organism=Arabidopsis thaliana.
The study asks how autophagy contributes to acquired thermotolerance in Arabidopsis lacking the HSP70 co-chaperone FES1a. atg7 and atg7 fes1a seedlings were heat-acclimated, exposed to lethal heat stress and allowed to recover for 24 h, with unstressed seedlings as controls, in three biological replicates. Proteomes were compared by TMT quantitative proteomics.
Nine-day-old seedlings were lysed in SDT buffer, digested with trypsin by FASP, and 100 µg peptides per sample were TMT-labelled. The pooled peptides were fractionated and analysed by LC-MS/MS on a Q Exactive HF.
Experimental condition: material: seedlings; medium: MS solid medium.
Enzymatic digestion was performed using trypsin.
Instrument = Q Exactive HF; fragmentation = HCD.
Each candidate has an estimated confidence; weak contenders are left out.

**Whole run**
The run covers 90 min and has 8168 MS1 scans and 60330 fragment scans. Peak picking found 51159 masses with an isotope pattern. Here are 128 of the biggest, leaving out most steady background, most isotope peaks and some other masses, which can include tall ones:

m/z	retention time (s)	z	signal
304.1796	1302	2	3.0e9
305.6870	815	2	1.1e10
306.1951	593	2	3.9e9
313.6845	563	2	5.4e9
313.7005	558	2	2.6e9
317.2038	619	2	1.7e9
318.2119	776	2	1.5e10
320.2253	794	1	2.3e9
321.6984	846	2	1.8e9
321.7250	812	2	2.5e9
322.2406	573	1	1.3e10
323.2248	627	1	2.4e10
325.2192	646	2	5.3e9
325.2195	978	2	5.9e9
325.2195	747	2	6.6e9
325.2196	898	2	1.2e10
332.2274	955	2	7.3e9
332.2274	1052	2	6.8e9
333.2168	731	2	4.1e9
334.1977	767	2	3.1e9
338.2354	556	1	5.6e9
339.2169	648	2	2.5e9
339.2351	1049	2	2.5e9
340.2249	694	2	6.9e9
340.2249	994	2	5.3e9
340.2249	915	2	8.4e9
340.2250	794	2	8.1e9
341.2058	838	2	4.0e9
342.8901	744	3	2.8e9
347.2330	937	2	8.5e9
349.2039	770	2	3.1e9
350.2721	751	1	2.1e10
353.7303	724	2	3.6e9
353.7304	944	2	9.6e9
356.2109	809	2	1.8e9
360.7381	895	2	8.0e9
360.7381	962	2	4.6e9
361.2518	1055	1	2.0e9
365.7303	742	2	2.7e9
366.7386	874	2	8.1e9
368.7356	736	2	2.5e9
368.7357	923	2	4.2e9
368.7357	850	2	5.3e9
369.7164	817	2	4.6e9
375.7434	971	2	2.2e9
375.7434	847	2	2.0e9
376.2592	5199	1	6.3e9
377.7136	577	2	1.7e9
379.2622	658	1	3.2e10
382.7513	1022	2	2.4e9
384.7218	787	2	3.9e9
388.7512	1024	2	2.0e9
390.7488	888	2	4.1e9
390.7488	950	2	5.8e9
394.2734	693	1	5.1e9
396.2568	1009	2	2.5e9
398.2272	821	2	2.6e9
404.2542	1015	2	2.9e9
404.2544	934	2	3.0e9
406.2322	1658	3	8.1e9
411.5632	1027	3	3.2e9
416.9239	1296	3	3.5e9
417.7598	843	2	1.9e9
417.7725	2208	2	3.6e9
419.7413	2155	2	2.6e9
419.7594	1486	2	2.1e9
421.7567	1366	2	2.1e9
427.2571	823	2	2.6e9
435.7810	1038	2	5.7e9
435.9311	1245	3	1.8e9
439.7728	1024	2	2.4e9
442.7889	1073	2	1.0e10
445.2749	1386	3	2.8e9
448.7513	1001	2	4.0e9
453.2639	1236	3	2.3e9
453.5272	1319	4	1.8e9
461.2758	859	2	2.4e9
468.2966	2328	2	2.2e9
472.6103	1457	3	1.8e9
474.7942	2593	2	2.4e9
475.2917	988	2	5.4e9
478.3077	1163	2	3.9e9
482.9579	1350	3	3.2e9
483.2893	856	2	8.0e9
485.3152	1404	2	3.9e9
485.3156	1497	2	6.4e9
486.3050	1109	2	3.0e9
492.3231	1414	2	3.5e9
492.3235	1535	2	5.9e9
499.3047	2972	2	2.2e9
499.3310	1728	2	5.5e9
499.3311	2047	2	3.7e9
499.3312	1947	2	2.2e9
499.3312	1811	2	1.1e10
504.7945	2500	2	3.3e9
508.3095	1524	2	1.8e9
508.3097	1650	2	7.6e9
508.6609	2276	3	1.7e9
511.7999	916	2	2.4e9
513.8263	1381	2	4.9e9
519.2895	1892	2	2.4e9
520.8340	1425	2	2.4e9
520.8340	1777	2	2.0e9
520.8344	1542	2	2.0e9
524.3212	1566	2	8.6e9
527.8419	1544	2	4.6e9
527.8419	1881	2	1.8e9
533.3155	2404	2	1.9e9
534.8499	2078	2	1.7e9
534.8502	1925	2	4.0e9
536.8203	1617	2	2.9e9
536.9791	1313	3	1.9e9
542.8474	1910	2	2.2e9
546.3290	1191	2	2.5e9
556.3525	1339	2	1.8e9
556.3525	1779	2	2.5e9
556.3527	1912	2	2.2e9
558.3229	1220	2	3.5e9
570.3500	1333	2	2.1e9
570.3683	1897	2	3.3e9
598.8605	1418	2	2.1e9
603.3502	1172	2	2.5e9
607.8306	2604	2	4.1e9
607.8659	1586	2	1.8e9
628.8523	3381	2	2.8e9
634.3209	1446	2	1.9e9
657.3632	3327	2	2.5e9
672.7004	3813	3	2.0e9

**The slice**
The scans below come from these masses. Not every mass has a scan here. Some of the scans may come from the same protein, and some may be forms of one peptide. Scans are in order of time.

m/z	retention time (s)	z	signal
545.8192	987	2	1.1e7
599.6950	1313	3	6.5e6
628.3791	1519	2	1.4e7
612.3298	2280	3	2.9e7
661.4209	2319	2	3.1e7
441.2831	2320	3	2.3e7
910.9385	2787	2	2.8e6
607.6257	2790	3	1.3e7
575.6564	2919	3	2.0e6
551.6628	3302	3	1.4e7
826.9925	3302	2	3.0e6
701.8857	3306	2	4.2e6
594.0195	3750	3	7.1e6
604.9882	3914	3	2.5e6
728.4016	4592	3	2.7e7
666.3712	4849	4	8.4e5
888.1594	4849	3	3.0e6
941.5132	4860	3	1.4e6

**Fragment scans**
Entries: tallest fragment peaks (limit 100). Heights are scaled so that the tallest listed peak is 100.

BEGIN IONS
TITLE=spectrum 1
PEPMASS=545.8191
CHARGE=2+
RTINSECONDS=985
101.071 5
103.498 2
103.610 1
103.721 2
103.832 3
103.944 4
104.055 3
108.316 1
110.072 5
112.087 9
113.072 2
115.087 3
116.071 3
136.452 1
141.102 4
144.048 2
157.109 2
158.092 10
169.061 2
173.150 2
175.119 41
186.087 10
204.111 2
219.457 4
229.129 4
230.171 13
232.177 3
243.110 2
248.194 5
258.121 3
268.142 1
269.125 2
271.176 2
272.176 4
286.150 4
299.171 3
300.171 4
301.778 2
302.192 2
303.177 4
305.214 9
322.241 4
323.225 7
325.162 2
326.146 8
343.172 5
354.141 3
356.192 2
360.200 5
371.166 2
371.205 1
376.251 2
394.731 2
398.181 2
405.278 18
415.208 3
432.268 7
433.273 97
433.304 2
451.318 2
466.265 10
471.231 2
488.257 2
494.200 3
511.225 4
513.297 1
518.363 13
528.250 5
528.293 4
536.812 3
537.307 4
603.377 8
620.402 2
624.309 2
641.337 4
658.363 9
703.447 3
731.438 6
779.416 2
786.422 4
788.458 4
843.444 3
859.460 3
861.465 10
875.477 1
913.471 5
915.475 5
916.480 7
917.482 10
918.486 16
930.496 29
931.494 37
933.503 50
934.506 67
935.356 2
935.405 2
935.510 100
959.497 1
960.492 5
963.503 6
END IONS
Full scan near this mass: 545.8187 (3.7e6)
Explained peaks: Imm-Q (101.071) | Imm-R-NH3 (112.087) | y1-H2O (157.109) | y1-NH3 (158.092) | y1 (175.119) | int. GQG (243.110) | y2-NH3 (286.150) | int. IGQ (299.171) | y2 (303.177) | whole tag (305.214) | y3-NH3 (343.172) | int. IGQG (356.192) | y3 (360.200) | int. GQGQ (371.166) | a1 (405.278) | b1 (433.273) | y4-NH3 (471.231) | y4 (488.257) | a2 (518.363) | y5-NH3 (528.250) | precursor-H2O^2 (536.812) | precursor-NH3^2 (537.307) | b3 (603.377) | y6-NH3 (641.337) | y6 (658.363) | a4 (703.447) | b4 (731.438) | b5 (788.458)
Possible sequences:
1. (tmtpro)-QIGQGQR | probable, 95%
From: hypothetical protein (AT9943_LOCUS7250, A0A7G2E9S6)

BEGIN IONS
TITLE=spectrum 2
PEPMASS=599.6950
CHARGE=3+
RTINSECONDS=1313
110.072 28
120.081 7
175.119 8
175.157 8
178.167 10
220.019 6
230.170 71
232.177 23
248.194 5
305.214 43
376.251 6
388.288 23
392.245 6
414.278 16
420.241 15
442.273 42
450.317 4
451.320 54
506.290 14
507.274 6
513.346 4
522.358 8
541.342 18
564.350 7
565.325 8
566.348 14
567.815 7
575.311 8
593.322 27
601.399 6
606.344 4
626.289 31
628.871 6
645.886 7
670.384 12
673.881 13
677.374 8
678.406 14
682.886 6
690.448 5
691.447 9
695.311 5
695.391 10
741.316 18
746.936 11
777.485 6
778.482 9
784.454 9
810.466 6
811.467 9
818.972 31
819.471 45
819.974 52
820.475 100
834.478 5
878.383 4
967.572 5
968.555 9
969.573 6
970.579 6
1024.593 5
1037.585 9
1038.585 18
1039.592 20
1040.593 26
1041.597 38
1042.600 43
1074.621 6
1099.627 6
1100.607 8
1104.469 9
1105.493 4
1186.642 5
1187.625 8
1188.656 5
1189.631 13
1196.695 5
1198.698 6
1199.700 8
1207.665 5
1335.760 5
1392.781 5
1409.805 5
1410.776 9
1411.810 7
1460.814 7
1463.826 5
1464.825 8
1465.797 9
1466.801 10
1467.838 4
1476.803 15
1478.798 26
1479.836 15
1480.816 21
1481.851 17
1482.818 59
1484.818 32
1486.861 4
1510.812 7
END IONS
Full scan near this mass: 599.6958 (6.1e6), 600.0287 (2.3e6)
Explained peaks: Imm-H (110.072) | whole tag (305.214) | a1 (414.278) | b1 (442.273) | y1 (451.320) | a2 (513.346) | b2 (541.342) | y4^2 (564.350) | y2 (566.348) | y5^2 (628.871) | b3 (670.384) | b6^2 (673.881) | y3-H2O (677.374) | y6^2 (678.406) | y3 (695.391)
Possible sequences:
1. (tmtpro)-HVEK(tmtpro)EDK(tmtpro) | confident, 99%
From: 17.6 kDa class I heat shock protein 2 (HSP17.6B, Q9ZW31)

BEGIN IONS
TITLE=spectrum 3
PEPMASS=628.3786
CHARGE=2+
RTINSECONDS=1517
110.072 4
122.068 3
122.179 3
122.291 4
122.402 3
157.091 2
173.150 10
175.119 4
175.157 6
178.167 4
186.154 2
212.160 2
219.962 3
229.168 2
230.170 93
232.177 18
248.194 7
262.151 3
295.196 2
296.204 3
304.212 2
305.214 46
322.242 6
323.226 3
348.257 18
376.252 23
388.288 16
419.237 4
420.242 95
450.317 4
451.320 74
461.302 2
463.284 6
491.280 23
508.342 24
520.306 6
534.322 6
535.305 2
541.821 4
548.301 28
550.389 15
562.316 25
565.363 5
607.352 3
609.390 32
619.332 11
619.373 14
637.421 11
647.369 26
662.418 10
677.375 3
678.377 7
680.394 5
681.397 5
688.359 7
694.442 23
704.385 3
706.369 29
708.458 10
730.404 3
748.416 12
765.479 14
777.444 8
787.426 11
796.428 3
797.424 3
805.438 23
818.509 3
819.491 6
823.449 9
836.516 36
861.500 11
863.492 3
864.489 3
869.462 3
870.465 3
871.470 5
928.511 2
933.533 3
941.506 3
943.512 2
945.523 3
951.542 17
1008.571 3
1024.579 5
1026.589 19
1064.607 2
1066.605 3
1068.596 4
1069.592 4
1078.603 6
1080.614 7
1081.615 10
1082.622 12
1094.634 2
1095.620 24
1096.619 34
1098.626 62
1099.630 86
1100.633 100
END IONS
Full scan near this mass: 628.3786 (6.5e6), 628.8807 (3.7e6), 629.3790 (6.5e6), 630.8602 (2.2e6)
Explained peaks: whole tag (305.214) | b1 (420.242) | y1 (451.320) | a2 (463.284) | b2 (491.280) | a3 (534.322) | y2 (550.389) | b3 (562.316) | b4 (619.332) | precursor-H2O^2 (619.373) | y3 (637.421) | a5 (678.377) | b5-H2O (688.359) | y4 (694.442) | b5 (706.369) | y5 (765.479) | a6 (777.444) | b6-H2O (787.426) | b6 (805.438) | y6-H2O (818.509) | y6-NH3 (819.491) | y6 (836.516)
Possible sequences:
1. (tmtpro)-DAAGSVK(tmtpro) | confident, 99%
From: hypothetical protein (AXX17_At3g04570, A0A384LLQ1)

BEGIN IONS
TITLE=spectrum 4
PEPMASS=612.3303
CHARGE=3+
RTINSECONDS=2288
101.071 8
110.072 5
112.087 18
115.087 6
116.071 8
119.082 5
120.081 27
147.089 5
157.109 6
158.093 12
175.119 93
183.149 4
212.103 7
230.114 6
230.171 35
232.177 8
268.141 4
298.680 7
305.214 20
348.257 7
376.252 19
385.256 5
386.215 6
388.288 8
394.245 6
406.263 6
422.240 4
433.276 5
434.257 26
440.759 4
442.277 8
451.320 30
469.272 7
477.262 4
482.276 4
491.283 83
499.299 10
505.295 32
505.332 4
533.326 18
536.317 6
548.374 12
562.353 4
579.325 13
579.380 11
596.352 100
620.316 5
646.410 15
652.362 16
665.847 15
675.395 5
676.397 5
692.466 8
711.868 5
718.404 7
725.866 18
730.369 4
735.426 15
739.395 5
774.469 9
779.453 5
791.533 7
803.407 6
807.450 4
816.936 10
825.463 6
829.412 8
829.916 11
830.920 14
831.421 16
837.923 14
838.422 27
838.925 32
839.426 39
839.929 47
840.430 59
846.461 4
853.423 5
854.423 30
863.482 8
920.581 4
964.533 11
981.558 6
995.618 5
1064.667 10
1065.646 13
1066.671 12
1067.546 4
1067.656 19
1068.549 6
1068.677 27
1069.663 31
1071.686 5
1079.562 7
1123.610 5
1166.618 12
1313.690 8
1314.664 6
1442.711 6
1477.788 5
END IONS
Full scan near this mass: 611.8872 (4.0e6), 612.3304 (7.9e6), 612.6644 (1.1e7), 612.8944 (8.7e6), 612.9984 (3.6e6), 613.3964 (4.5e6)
Explained peaks: Imm-Q (101.071) | Imm-R-NH3 (112.087) | Imm-F (120.081) | y1-H2O (157.109) | y1-NH3 (158.093) | y1 (175.119) | int. PGG (212.103) | int. TQ (230.114) | y6^2 (298.680) | whole tag (305.214) | a1 (348.257) | b1 (376.252) | y3 (385.256) | int. TQR (386.215) | int. PGGPL (422.240) | y8^2 (440.759) | y4 (442.277) | y5-NH3 (482.276) | y9^2 (491.283) | y5 (499.299) | b2 (505.295) | y6-NH3 (579.325) | y6 (596.352) | b8^2 (620.316) | b3 (652.362) | y12^2 (665.847) | b11^2 (725.866) | y13^2 (730.369) | y7-NH3 (735.426) | b4 (739.395) | b5 (854.423) | y8-NH3 (863.482) | y9-NH3 (964.533) | y9 (981.558) | y10-NH3 (1079.562) | y13-NH3 (1442.711)
Possible sequences:
1. (tmtpro)-AEFSDTQRPGGPLR | confident, 99%
From: DUF7733 domain-containing protein (At5g23920, A0A178U9Q7)

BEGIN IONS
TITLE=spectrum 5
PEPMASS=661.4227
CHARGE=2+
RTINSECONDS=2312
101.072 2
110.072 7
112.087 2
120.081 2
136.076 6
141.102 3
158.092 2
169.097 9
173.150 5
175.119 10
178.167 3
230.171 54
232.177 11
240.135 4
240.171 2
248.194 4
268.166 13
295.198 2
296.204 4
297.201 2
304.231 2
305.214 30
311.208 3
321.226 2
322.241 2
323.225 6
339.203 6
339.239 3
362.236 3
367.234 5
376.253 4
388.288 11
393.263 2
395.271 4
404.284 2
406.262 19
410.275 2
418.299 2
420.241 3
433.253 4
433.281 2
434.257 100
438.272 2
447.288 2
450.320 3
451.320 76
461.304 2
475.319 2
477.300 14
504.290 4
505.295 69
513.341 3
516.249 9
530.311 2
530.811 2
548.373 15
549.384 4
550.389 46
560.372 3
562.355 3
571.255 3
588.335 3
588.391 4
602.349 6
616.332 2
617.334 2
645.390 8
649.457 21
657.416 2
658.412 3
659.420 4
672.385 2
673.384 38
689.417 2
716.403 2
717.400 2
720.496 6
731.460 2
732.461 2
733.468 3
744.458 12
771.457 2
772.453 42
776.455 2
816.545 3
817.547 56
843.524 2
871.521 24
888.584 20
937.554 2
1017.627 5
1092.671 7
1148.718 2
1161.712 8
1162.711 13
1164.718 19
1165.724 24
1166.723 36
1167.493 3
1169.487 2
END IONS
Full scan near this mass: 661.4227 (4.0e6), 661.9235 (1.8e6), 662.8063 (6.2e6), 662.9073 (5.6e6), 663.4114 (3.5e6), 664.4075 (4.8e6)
Explained peaks: int. AP-CO (141.102) | int. AP (169.097) | int. APA (240.135) | int. PAV (268.166) | whole tag (305.214) | int. APAV (339.203) | int. PAVV (367.234) | a1 (406.262) | b1 (434.257) | y1 (451.320) | a2 (477.300) | b2 (505.295) | y2 (550.389) | b3 (602.349) | a4 (645.390) | y3 (649.457) | b4 (673.384) | y4 (720.496) | a5 (744.458) | b5 (772.453) | y5 (817.547) | a6 (843.524) | b6 (871.521) | y6 (888.584)
Possible sequences:
1. (tmtpro)-EAPAVVK(tmtpro) | confident, 99%
From: Cytochrome c oxidase subunit 5b-2, mitochondrial (COX5B-2, Q9SSB8)

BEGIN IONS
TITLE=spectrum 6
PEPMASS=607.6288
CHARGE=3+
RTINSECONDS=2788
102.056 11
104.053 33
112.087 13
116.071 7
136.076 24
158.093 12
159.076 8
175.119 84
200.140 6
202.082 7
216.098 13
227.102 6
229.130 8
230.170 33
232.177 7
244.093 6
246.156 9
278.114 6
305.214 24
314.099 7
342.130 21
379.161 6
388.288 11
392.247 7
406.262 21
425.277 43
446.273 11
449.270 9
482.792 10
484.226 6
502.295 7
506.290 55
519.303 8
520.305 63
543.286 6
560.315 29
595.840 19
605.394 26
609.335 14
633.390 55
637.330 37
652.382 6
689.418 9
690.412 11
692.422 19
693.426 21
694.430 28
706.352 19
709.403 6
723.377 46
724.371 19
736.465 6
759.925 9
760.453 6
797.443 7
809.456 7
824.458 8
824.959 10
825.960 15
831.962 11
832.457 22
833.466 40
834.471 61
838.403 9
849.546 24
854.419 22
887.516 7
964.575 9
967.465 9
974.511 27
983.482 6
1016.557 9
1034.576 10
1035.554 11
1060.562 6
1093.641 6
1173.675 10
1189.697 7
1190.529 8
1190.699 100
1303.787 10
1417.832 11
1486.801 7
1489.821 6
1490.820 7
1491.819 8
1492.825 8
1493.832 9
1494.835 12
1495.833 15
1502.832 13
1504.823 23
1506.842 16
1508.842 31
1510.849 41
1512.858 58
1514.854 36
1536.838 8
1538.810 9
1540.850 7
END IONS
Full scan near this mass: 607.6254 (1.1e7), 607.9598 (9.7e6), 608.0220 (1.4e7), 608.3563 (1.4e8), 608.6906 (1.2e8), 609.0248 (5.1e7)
Explained peaks: Imm-E (102.056) | Imm-M (104.053) | Imm-R-NH3 (112.087) | Imm-Y (136.076) | y1-NH3 (158.093) | y1 (175.119) | y2-NH3 (229.130) | y2 (246.156) | whole tag (305.214) | int. YNT (379.161) | b1 (392.247) | y4 (446.273) | b2 (449.270) | b3 (506.290) | y5-NH3 (543.286) | y5 (560.315) | a4 (609.335) | b4 (637.330) | b5-H2O (706.352) | y6 (723.377) | b6 (838.403) | y7 (854.419)
Possible sequences:
1. (tmtpro)-SGGMSNEMYNTVAR | probable, 90%
From: ATP-citrate synthase beta chain protein 2 (ACLB-2, Q9FGX1)
Probably mixed in: (tmtpro)-TNLPEDLK(tmtpro)ER (3+), giving b2 (520.305) | b3 (633.390) | y3 (736.465) | y4 (849.546) | y5 (964.575) | b6 (974.511)

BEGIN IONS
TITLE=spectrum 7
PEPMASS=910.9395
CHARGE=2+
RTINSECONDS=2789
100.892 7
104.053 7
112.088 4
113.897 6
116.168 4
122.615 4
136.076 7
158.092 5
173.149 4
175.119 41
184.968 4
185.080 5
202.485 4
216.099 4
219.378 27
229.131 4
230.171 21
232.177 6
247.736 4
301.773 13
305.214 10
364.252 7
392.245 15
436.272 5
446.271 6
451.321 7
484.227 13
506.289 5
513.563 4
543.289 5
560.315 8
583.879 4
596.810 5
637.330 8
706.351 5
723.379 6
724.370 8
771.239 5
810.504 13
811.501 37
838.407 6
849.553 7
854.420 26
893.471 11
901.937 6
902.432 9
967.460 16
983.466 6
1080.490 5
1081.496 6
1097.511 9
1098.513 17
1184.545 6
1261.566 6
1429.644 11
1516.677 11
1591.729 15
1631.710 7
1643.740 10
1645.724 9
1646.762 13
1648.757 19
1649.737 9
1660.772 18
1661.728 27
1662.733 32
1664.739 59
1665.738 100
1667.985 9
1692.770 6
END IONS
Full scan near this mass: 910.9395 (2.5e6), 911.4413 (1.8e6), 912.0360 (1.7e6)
Same neutral mass as scan 6, in a different charge state and at about the same time. Shared peaks include scan 6's b3, b4, b6, y1, y4, y5, y6 and y7.
Explained peaks: Imm-M (104.053) | Imm-R-NH3 (112.088) | Imm-Y (136.076) | y1-NH3 (158.092) | y1 (175.119) | y2-NH3 (229.131) | whole tag (305.214) | a1 (364.252) | b1 (392.245) | y4 (446.271) | b3 (506.289) | y5-NH3 (543.289) | y5 (560.315) | b4 (637.330) | b5-H2O (706.351) | y6 (723.379) | b5 (724.370) | b6 (838.407) | y7 (854.420) | precursor-H2O^2 (901.937) | precursor-NH3^2 (902.432) | b7 (967.460) | y8 (983.466) | b8-H2O (1080.490) | b8-H2O isotope (1081.496) | y9 (1097.511) | y10 (1184.545) | b9 (1261.566) | y13 (1429.644) | b13 (1646.762)
Possible sequences:
1. (tmtpro)-SGGMSNEMYNTVAR | probable, 90%
From: ATP-citrate synthase beta chain protein 2 (ACLB-2, Q9FGX1)

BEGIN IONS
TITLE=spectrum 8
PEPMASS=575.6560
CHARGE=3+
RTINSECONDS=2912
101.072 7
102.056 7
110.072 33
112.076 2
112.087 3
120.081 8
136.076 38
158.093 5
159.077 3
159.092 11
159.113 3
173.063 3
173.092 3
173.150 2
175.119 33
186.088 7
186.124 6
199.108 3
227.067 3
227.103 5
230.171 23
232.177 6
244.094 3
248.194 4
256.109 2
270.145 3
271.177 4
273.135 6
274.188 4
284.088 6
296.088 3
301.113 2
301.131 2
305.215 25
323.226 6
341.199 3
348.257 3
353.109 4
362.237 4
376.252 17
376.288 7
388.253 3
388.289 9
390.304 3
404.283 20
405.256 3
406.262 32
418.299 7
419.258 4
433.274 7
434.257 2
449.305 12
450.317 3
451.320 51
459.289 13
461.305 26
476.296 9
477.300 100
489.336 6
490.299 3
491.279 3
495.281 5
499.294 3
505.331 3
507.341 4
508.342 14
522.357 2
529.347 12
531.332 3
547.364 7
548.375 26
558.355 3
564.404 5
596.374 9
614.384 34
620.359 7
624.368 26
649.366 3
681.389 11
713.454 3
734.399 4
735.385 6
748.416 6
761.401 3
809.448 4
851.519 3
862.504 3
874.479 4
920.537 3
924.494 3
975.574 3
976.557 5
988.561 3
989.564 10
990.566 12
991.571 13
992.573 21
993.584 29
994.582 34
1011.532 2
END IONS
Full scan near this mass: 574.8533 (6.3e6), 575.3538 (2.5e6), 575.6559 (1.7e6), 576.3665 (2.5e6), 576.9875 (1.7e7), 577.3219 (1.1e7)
Explained peaks: Imm-Q (101.072) | Imm-Y (136.076) | int. GQD (301.113) | whole tag (305.215) | a1 (376.288) | b1 (404.283) | y1 (451.320) | b2 (461.305) | a3 (596.374) | y2 (614.384) | b3 (624.368) | b4 (681.389) | y3 (713.454) | b5 (809.448)
Possible sequences:
1. (tmtpro)-VGYGQDSVYK(tmtpro) via the M+1 peak | confident, 99%
From: Dynamin-like protein ARC5 (ARC5, Q84N64)

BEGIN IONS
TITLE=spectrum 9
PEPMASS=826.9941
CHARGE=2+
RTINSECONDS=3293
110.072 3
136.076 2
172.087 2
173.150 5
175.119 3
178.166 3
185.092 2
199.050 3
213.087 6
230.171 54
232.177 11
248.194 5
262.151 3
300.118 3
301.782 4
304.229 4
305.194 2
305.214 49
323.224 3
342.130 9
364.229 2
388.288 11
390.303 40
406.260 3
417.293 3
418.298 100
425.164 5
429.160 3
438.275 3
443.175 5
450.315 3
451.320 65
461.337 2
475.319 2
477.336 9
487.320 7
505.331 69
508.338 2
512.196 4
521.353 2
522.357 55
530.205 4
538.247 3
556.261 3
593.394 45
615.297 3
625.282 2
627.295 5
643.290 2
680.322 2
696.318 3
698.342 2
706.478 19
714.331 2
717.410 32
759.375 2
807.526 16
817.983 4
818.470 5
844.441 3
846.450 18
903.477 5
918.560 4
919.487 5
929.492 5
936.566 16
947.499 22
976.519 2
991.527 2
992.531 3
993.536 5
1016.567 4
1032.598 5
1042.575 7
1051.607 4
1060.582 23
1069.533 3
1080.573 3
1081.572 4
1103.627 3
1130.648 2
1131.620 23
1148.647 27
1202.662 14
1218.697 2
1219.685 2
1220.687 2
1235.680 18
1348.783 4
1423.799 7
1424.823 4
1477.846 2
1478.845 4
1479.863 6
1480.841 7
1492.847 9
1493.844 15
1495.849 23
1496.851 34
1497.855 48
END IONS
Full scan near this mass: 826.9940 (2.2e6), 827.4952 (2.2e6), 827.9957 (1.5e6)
Explained peaks: int. SP (185.092) | int. PD (213.087) | int. SPD (300.118) | whole tag (305.214) | int. PDE (342.130) | a1 (390.303) | b1 (418.298) | int. SPDE (429.160) | int. PDET (443.175) | y1 (451.320) | a2 (477.336) | b2-H2O (487.320) | b2 (505.331) | y2 (522.357) | int. PDETL (556.261) | y3 (593.394) | int. PDETLA (627.295) | y4 (706.478) | b4 (717.410) | y5 (807.526) | precursor-H2O^2 (817.983) | precursor-NH3^2 (818.470) | b5 (846.450) | y6-H2O (918.560) | b6-H2O (929.492) | y6 (936.566) | b6 (947.499) | b7-H2O (1042.575) | b7 (1060.582) | a8 (1103.627) | b8 (1131.620) | y8 (1148.647) | b9 (1202.662) | y9 (1235.680)
Possible sequences:
1. (tmtpro)-LSPDETLAAK(tmtpro) | confident, 99%
From: AT3g25550/MWL2_17 (At3g25545, Q9LSU9)

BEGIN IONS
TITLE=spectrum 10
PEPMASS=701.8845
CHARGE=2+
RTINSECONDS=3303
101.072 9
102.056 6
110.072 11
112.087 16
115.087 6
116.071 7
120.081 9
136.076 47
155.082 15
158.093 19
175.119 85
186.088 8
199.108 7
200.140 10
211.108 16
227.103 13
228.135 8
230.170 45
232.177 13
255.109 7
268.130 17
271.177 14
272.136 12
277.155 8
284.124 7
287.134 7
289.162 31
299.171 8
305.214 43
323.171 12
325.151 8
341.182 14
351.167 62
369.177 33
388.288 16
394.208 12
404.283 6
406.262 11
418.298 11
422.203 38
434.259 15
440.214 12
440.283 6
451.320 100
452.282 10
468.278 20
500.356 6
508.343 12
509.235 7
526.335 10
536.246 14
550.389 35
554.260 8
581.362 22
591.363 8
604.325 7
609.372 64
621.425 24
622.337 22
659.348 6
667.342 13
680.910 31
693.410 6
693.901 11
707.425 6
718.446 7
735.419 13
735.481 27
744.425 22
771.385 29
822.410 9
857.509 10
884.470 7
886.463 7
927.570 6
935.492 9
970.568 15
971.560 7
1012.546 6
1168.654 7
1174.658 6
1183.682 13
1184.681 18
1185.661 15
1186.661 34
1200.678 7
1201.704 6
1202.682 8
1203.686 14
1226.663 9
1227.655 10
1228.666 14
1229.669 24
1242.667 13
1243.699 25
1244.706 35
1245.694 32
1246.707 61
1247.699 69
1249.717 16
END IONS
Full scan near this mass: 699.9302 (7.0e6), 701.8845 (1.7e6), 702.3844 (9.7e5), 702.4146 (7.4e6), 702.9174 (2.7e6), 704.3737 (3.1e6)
Explained peaks: Imm-Q (101.072) | Imm-E (102.056) | Imm-R-NH3 (112.087) | Imm-Y (136.076) | y1-NH3 (158.093) | y1 (175.119) | y2-NH3 (272.136) | y2 (289.162) | whole tag (305.214) | a1 (440.283) | b1 (468.278) | b2 (581.362) | y5 (659.348) | b3 (744.425) | y6 (822.410) | b4 (857.509) | y7 (935.492)
Possible sequences:
1. (tmtpro)-YLYLQENR | confident, 99%
From: Leucine-rich repeat (LRR) family protein (MFB13.23, F4K217)

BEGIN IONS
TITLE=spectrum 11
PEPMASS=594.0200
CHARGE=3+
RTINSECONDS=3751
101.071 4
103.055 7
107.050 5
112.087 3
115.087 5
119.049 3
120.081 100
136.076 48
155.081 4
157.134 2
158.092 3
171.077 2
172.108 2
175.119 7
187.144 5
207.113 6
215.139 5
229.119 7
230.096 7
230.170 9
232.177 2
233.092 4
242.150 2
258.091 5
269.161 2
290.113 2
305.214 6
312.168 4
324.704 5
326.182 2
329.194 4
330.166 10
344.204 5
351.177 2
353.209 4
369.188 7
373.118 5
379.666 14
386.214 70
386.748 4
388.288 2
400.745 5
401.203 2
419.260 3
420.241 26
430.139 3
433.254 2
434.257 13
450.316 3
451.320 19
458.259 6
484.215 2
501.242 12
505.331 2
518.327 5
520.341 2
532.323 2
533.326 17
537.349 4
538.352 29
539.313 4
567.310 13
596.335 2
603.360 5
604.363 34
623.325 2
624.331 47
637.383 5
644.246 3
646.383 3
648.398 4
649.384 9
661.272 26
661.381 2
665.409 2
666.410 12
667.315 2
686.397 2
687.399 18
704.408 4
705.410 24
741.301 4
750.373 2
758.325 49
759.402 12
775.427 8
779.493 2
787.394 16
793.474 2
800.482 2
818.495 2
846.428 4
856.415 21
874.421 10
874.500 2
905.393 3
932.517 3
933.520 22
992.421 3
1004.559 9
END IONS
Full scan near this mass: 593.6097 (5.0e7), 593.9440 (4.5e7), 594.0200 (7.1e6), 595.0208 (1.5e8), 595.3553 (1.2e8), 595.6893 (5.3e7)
Explained peaks: Imm-Q (101.071) | whole tag (305.214) | b1 (419.260) | y1 (451.320) | b2 (518.327) | y3 (637.383) | b3 (646.383) | b4 (775.427) | y5 (793.474) | b5 (874.500)
Possible sequences:
1. (tmtpro)-NVQEVLGVGEK(tmtpro) | probable, 90%
From: 25.3 kDa vesicle transport protein SEC22-1 (SEC221, Q94AU2)
Probably mixed in: (tmtpro)-DFGYSFPC(cam)DGPGR (3+), giving y1 (175.119) | y3 (329.194) | y4 (386.214) | y5 (501.242) | b2 (567.310) | b3 (624.331) | y6 (661.272) | y7 (758.325) | b4 (787.394) | b5 (874.421) | y8 (905.393) | y9 (992.421)

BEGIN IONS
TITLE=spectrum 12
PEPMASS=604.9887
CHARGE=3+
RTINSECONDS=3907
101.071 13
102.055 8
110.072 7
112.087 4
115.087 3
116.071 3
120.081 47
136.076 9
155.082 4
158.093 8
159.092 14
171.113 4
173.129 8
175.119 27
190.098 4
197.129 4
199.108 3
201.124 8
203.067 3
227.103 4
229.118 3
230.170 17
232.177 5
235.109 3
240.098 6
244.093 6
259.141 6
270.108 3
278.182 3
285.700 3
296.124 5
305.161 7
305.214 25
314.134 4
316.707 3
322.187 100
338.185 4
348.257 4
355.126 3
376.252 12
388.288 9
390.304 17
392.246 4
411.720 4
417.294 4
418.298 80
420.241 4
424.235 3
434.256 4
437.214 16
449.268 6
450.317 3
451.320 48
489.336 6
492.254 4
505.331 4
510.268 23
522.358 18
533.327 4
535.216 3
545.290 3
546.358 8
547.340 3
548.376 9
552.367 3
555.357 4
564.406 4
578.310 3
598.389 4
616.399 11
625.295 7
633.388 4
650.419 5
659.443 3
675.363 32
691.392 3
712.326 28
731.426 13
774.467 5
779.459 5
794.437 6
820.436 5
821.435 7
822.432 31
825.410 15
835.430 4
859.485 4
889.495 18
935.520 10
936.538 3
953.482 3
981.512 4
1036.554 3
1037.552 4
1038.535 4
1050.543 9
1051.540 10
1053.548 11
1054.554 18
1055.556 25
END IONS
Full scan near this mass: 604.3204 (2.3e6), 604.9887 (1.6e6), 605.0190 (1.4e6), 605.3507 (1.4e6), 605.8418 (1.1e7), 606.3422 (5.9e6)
Explained peaks: Imm-Q (101.071) | Imm-R-NH3 (112.087) | Imm-F (120.081) | y1-NH3 (158.093) | y1 (175.119) | y2-NH3 (259.141) | int. PTD-H2O (296.124) | whole tag (305.214) | int. PTD (314.134) | a1 (390.304) | b1 (418.298) | y4-H2O (492.254) | y4 (510.268) | b3-H2O (598.389) | b3 (616.399) | y5 (625.295) | y6 (712.326) | b4 (731.426) | y7 (825.410) | b5 (859.485)
Possible sequences:
1. (tmtpro)-LPTDQQISDSFTR via the M+1 peak | confident, 98%
From: hypothetical protein (AT9943_LOCUS7250, A0A7G2E9S6)

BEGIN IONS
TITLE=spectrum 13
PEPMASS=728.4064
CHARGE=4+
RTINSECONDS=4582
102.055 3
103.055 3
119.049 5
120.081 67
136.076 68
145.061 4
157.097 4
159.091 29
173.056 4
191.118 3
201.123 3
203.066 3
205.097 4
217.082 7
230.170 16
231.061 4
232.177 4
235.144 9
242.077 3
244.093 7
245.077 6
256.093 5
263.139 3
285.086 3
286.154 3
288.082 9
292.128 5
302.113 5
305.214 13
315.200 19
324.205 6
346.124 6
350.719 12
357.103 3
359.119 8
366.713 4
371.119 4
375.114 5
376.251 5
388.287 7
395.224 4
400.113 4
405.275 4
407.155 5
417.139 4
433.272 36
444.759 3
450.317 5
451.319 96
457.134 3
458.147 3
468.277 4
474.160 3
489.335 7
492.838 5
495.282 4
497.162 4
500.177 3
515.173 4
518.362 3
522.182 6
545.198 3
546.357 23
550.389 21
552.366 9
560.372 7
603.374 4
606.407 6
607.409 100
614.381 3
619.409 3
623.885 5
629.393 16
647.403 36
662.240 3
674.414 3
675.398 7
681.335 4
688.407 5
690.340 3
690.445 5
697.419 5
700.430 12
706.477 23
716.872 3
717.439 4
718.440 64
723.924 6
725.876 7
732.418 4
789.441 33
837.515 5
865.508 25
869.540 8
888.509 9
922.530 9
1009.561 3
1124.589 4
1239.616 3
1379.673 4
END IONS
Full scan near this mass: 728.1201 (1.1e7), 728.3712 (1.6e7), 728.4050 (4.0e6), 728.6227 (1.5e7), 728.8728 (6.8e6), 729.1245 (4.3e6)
Explained peaks: Imm-E (102.055) | Imm-F (120.081) | int. ADG (244.093) | whole tag (305.214) | int. TDE (346.124) | b1 (376.251) | y1 (451.319) | b2 (489.335) | y3^2 (492.838) | y2 (552.366) | b3 (560.372) | y5^2 (623.885) | a4 (647.403) | b4 (675.398) | y6^2 (688.407) | y7^2 (723.924) | b5 (732.418) | b6 (789.441) | b7 (888.509)
Possible sequences:
1. (tmtpro)-ALADGGVTDEVMAEFDK(tmtpro)TK(tmtpro) via the M+1 peak | probable, 90%
From: 3-oxoacyl-[acyl-carrier-protein] synthase II, chloroplastic (KAS2, Q9C9P4)

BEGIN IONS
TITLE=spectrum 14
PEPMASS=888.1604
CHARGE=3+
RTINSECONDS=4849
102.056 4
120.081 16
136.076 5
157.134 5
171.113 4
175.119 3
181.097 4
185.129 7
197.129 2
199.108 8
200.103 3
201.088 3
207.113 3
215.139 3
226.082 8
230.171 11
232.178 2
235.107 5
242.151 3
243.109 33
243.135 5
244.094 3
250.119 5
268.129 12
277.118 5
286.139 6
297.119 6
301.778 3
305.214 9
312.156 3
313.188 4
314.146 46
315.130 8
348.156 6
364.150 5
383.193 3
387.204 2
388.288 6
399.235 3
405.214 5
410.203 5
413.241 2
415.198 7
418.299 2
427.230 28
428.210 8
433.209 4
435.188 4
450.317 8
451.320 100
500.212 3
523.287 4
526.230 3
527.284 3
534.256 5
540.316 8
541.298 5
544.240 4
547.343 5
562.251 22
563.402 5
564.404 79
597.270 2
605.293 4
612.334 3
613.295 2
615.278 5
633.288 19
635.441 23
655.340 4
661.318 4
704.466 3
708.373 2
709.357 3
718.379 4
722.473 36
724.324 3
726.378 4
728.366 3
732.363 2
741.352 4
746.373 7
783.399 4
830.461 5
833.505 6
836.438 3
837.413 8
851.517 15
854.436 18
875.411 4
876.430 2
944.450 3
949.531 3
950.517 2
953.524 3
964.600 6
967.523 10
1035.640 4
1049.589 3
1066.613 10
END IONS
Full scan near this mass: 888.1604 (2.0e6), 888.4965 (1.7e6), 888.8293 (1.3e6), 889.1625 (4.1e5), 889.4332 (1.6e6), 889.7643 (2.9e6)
Explained peaks: Imm-E (102.056) | Imm-F (120.081) | int. AL-CO (157.134) | int. PT-CO (171.113) | int. PT-H2O (181.097) | int. AL (185.129) | int. VP (197.129) | int. PT (199.108) | int. QA (200.103) | int. EA (201.088) | int. SF-CO (207.113) | int. LE-CO (215.139) | b2-NH3 (226.082) | int. SF (235.107) | int. GAI (242.151) | b2 (243.109) | int. LE (243.135) | int. DAG (244.094) | int. PTS-H2O (268.129) | int. FE (277.118) | int. PTS (286.139) | b3-NH3 (297.119) | whole tag (305.214) | int. QAL (313.188) | b3 (314.146) | int. DAGA (315.130) | int. FEA (348.156) | int. SFE (364.150) | a4 (399.235) | b4-NH3 (410.203) | int. ALID (413.241) | b4 (427.230) | int. PTSF (433.209) | int. SFEA (435.188) | y1 (451.320) | b5-NH3 (523.287) | b5 (540.316) | int. PTSFE (562.251) | y2 (564.404) | int. PTSFEA (633.288) | y3 (635.441) | b6 (655.340) | y4-H2O (704.466) | b7-H2O (708.373) | b7-NH3 (709.357) | y4 (722.473) | b7 (726.378) | b8 (783.399) | y5-H2O (833.505) | b9-NH3 (837.413) | y5 (851.517) | b9 (854.436) | y6 (964.600) | b10 (967.523) | y7 (1035.640)
Possible sequences:
1. NQALIDAGAIVPTSFEALESAIK(tmtpro) | confident, 99%
From: ATP-citrate synthase beta chain protein 2 (ACLB-2, Q9FGX1)

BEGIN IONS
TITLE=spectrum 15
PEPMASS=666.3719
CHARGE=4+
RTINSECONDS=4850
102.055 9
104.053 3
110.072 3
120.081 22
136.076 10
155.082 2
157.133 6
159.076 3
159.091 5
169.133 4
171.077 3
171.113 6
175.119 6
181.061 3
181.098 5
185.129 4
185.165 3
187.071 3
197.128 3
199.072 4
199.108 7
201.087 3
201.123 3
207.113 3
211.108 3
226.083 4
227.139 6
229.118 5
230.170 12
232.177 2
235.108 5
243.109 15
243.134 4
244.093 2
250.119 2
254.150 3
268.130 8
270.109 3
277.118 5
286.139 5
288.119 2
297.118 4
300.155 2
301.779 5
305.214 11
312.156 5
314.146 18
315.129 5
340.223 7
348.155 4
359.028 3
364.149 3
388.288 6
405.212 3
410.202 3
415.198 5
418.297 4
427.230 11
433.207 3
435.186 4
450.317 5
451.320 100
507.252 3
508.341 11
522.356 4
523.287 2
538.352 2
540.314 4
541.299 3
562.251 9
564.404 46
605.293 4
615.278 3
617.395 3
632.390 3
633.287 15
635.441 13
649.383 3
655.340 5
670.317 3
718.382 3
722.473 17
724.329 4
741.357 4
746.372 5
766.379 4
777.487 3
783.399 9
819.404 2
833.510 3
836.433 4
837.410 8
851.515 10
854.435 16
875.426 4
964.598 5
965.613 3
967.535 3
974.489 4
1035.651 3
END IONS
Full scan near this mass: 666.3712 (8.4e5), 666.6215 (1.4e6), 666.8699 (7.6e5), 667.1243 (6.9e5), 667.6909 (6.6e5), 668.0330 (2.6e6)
The same neutral mass as scan 14, at another charge and at about the same time. Recurring here: scan 14's b8, b9, y1, y2, y3, y4, y5 and y6.
Explained peaks: Imm-E (102.055) | Imm-F (120.081) | int. AL-CO (157.133) | int. SA (159.076) | int. VP-CO (169.133) | int. PT-CO (171.113) | int. PT-H2O (181.098) | int. AL (185.129) | int. DA (187.071) | int. VP (197.128) | int. PT (199.108) | int. EA (201.087) | int. ID-CO (201.123) | int. SF-CO (207.113) | b2-NH3 (226.083) | int. ID (229.118) | int. SF (235.108) | b2 (243.109) | int. LE (243.134) | int. DAG (244.093) | int. PTS-H2O (268.130) | int. ESA-H2O (270.109) | int. FE (277.118) | int. PTS (286.139) | int. ESA (288.119) | b3-NH3 (297.118) | int. IDA (300.155) | whole tag (305.214) | b3 (314.146) | int. DAGA (315.129) | int. FEA (348.155) | int. SFE (364.149) | b4-NH3 (410.202) | b4 (427.230) | int. PTSF (433.207) | int. SFEA (435.186) | y1 (451.320) | b5-NH3 (523.287) | b5 (540.314) | int. PTSFE (562.251) | y2 (564.404) | int. PTSFEA (633.287) | y3 (635.441) | b6 (655.340) | y4 (722.473) | b8-NH3 (766.379) | b8 (783.399) | y5-H2O (833.510) | b9-H2O (836.433) | b9-NH3 (837.410) | y5 (851.515) | b9 (854.435) | y6 (964.598)
Possible sequences:
1. NQALIDAGAIVPTSFEALESAIK(tmtpro) | confident, 99%
From: ATP-citrate synthase beta chain protein 2 (ACLB-2, Q9FGX1)

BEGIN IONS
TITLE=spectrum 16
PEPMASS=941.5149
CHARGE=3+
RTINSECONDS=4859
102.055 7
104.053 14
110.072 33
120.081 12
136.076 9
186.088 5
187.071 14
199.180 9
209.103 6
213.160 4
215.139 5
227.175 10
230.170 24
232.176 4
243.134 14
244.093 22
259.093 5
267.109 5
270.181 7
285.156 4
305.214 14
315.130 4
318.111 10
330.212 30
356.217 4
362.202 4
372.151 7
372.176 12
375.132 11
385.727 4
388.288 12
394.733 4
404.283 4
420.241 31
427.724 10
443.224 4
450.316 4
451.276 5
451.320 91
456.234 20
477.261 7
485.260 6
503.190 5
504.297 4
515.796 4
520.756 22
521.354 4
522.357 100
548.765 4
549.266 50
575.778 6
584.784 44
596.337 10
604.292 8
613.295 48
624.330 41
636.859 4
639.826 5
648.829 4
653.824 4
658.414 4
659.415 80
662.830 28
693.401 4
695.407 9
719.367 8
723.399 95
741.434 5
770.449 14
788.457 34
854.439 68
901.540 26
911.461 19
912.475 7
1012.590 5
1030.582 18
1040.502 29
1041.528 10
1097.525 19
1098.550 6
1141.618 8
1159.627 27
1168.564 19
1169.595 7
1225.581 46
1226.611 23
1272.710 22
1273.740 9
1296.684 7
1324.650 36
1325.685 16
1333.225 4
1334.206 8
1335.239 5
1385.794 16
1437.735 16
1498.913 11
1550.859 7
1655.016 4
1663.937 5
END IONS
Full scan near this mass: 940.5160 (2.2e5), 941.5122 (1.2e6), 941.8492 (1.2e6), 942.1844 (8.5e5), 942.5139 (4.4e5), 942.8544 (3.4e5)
Explained peaks: Imm-E (102.055) | Imm-M (104.053) | Imm-H (110.072) | Imm-F (120.081) | int. GAG (186.088) | int. GE (187.071) | int. LL-CO (199.180) | int. HA (209.103) | int. VL (213.160) | int. LE-CO (215.139) | int. LL (227.175) | int. LE (243.134) | int. GEG (244.093) | int. EE (259.093) | int. EH (267.109) | int. GVL (270.181) | int. GAGV (285.156) | whole tag (305.214) | int. GEGA (315.130) | int. MGE (318.111) | y3^2 (330.212) | int. LLE (356.217) | int. LEE (372.176) | int. MGEG (375.132) | y4-H2O^2 (385.727) | y4^2 (394.733) | b1 (420.241) | y5^2 (451.276) | y1 (451.320) | b2 (477.261) | int. LLEE (485.260) | y6^2 (515.796) | y2 (522.357) | a3 (596.337) | b3 (624.330) | y8^2 (636.859) | y3 (659.415) | y9^2 (693.401) | a4 (695.407) | b4 (723.399) | y10-NH3^2 (741.434) | y4-H2O (770.449) | y4 (788.457) | b5 (854.439) | y5 (901.540) | b6 (911.461) | y6 (1030.582) | b7 (1040.502) | b8 (1097.525) | y7-H2O (1141.618) | y7 (1159.627) | b9 (1168.564) | b10 (1225.581) | y8 (1272.710) | b11 (1324.650) | y9 (1385.794) | b12 (1437.735)
Possible sequences:
1. (tmtpro)-DGFVMGEGAGVLLLEELEHAK(tmtpro) | confident, 99%
From: 3-oxoacyl-[acyl-carrier-protein] synthase II, chloroplastic (KAS2, Q9C9P4)

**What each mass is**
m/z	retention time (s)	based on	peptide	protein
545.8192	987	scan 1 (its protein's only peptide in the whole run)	(tmtpro)-QIGQGQR	hypothetical protein (A0A7G2E9S6) (rests on one peptide)
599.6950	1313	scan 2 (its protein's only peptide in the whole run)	(tmtpro)-HVEK(tmtpro)EDK(tmtpro)	HSP17.6B (rests on one peptide)
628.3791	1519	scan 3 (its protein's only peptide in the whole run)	(tmtpro)-DAAGSVK(tmtpro)	hypothetical protein (A0A384LLQ1) (rests on one peptide)
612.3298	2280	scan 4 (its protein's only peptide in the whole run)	(tmtpro)-AEFSDTQRPGGPLR	DUF7733 domain-containing protein (A0A178U9Q7) (rests on one peptide)
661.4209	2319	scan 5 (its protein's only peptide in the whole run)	(tmtpro)-EAPAVVK(tmtpro)	COX5B-2 (rests on one peptide)
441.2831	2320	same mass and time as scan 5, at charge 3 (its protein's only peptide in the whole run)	(tmtpro)-EAPAVVK(tmtpro)	COX5B-2 (rests on one peptide)
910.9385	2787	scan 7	(tmtpro)-SGGMSNEMYNTVAR	ACLB-2
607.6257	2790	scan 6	(tmtpro)-SGGMSNEMYNTVAR	ACLB-2
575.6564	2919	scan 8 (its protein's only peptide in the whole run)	(tmtpro)-VGYGQDSVYK(tmtpro) via the M+1 peak	ARC5 (rests on one peptide)
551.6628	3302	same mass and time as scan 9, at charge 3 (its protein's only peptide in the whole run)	(tmtpro)-LSPDETLAAK(tmtpro)	AT3g25550/MWL2_17 (Q9LSU9) (rests on one peptide)
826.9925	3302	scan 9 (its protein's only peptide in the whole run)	(tmtpro)-LSPDETLAAK(tmtpro)	AT3g25550/MWL2_17 (Q9LSU9) (rests on one peptide)
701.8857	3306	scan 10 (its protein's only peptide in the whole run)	(tmtpro)-YLYLQENR	MFB13.23 (rests on one peptide)
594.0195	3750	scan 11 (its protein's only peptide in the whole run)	(tmtpro)-NVQEVLGVGEK(tmtpro)	SEC221 (rests on one peptide)
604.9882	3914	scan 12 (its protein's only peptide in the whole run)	(tmtpro)-LPTDQQISDSFTR via the M+1 peak	hypothetical protein (A0A7G2E9S6) (rests on one peptide)
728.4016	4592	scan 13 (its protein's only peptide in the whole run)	(tmtpro)-ALADGGVTDEVMAEFDK(tmtpro)TK(tmtpro) via the M+1 peak	KAS2 (rests on one peptide)
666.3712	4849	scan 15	NQALIDAGAIVPTSFEALESAIK(tmtpro)	ACLB-2
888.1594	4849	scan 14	NQALIDAGAIVPTSFEALESAIK(tmtpro)	ACLB-2
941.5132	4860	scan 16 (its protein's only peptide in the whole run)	(tmtpro)-DGFVMGEGAGVLLLEELEHAK(tmtpro)	KAS2 (rests on one peptide)

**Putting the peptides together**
- Scans 1 and 12: 2 peptides of hypothetical protein (AT9943_LOCUS7250, A0A7G2E9S6). These scans cover residues 307-313 and 603-615 of its 1166 residues.
- Scans 6, 7, 14 and 15: 2 peptides of ATP-citrate synthase beta chain protein 2 (ACLB-2, Q9FGX1). These scans cover residues 176-189 and 289-311 of its 608 residues.
- Scans 13 and 16: 2 peptides of 3-oxoacyl-[acyl-carrier-protein] synthase II, chloroplastic (KAS2, Q9C9P4). These scans cover residues 211-229 and 356-376 of its 541 residues.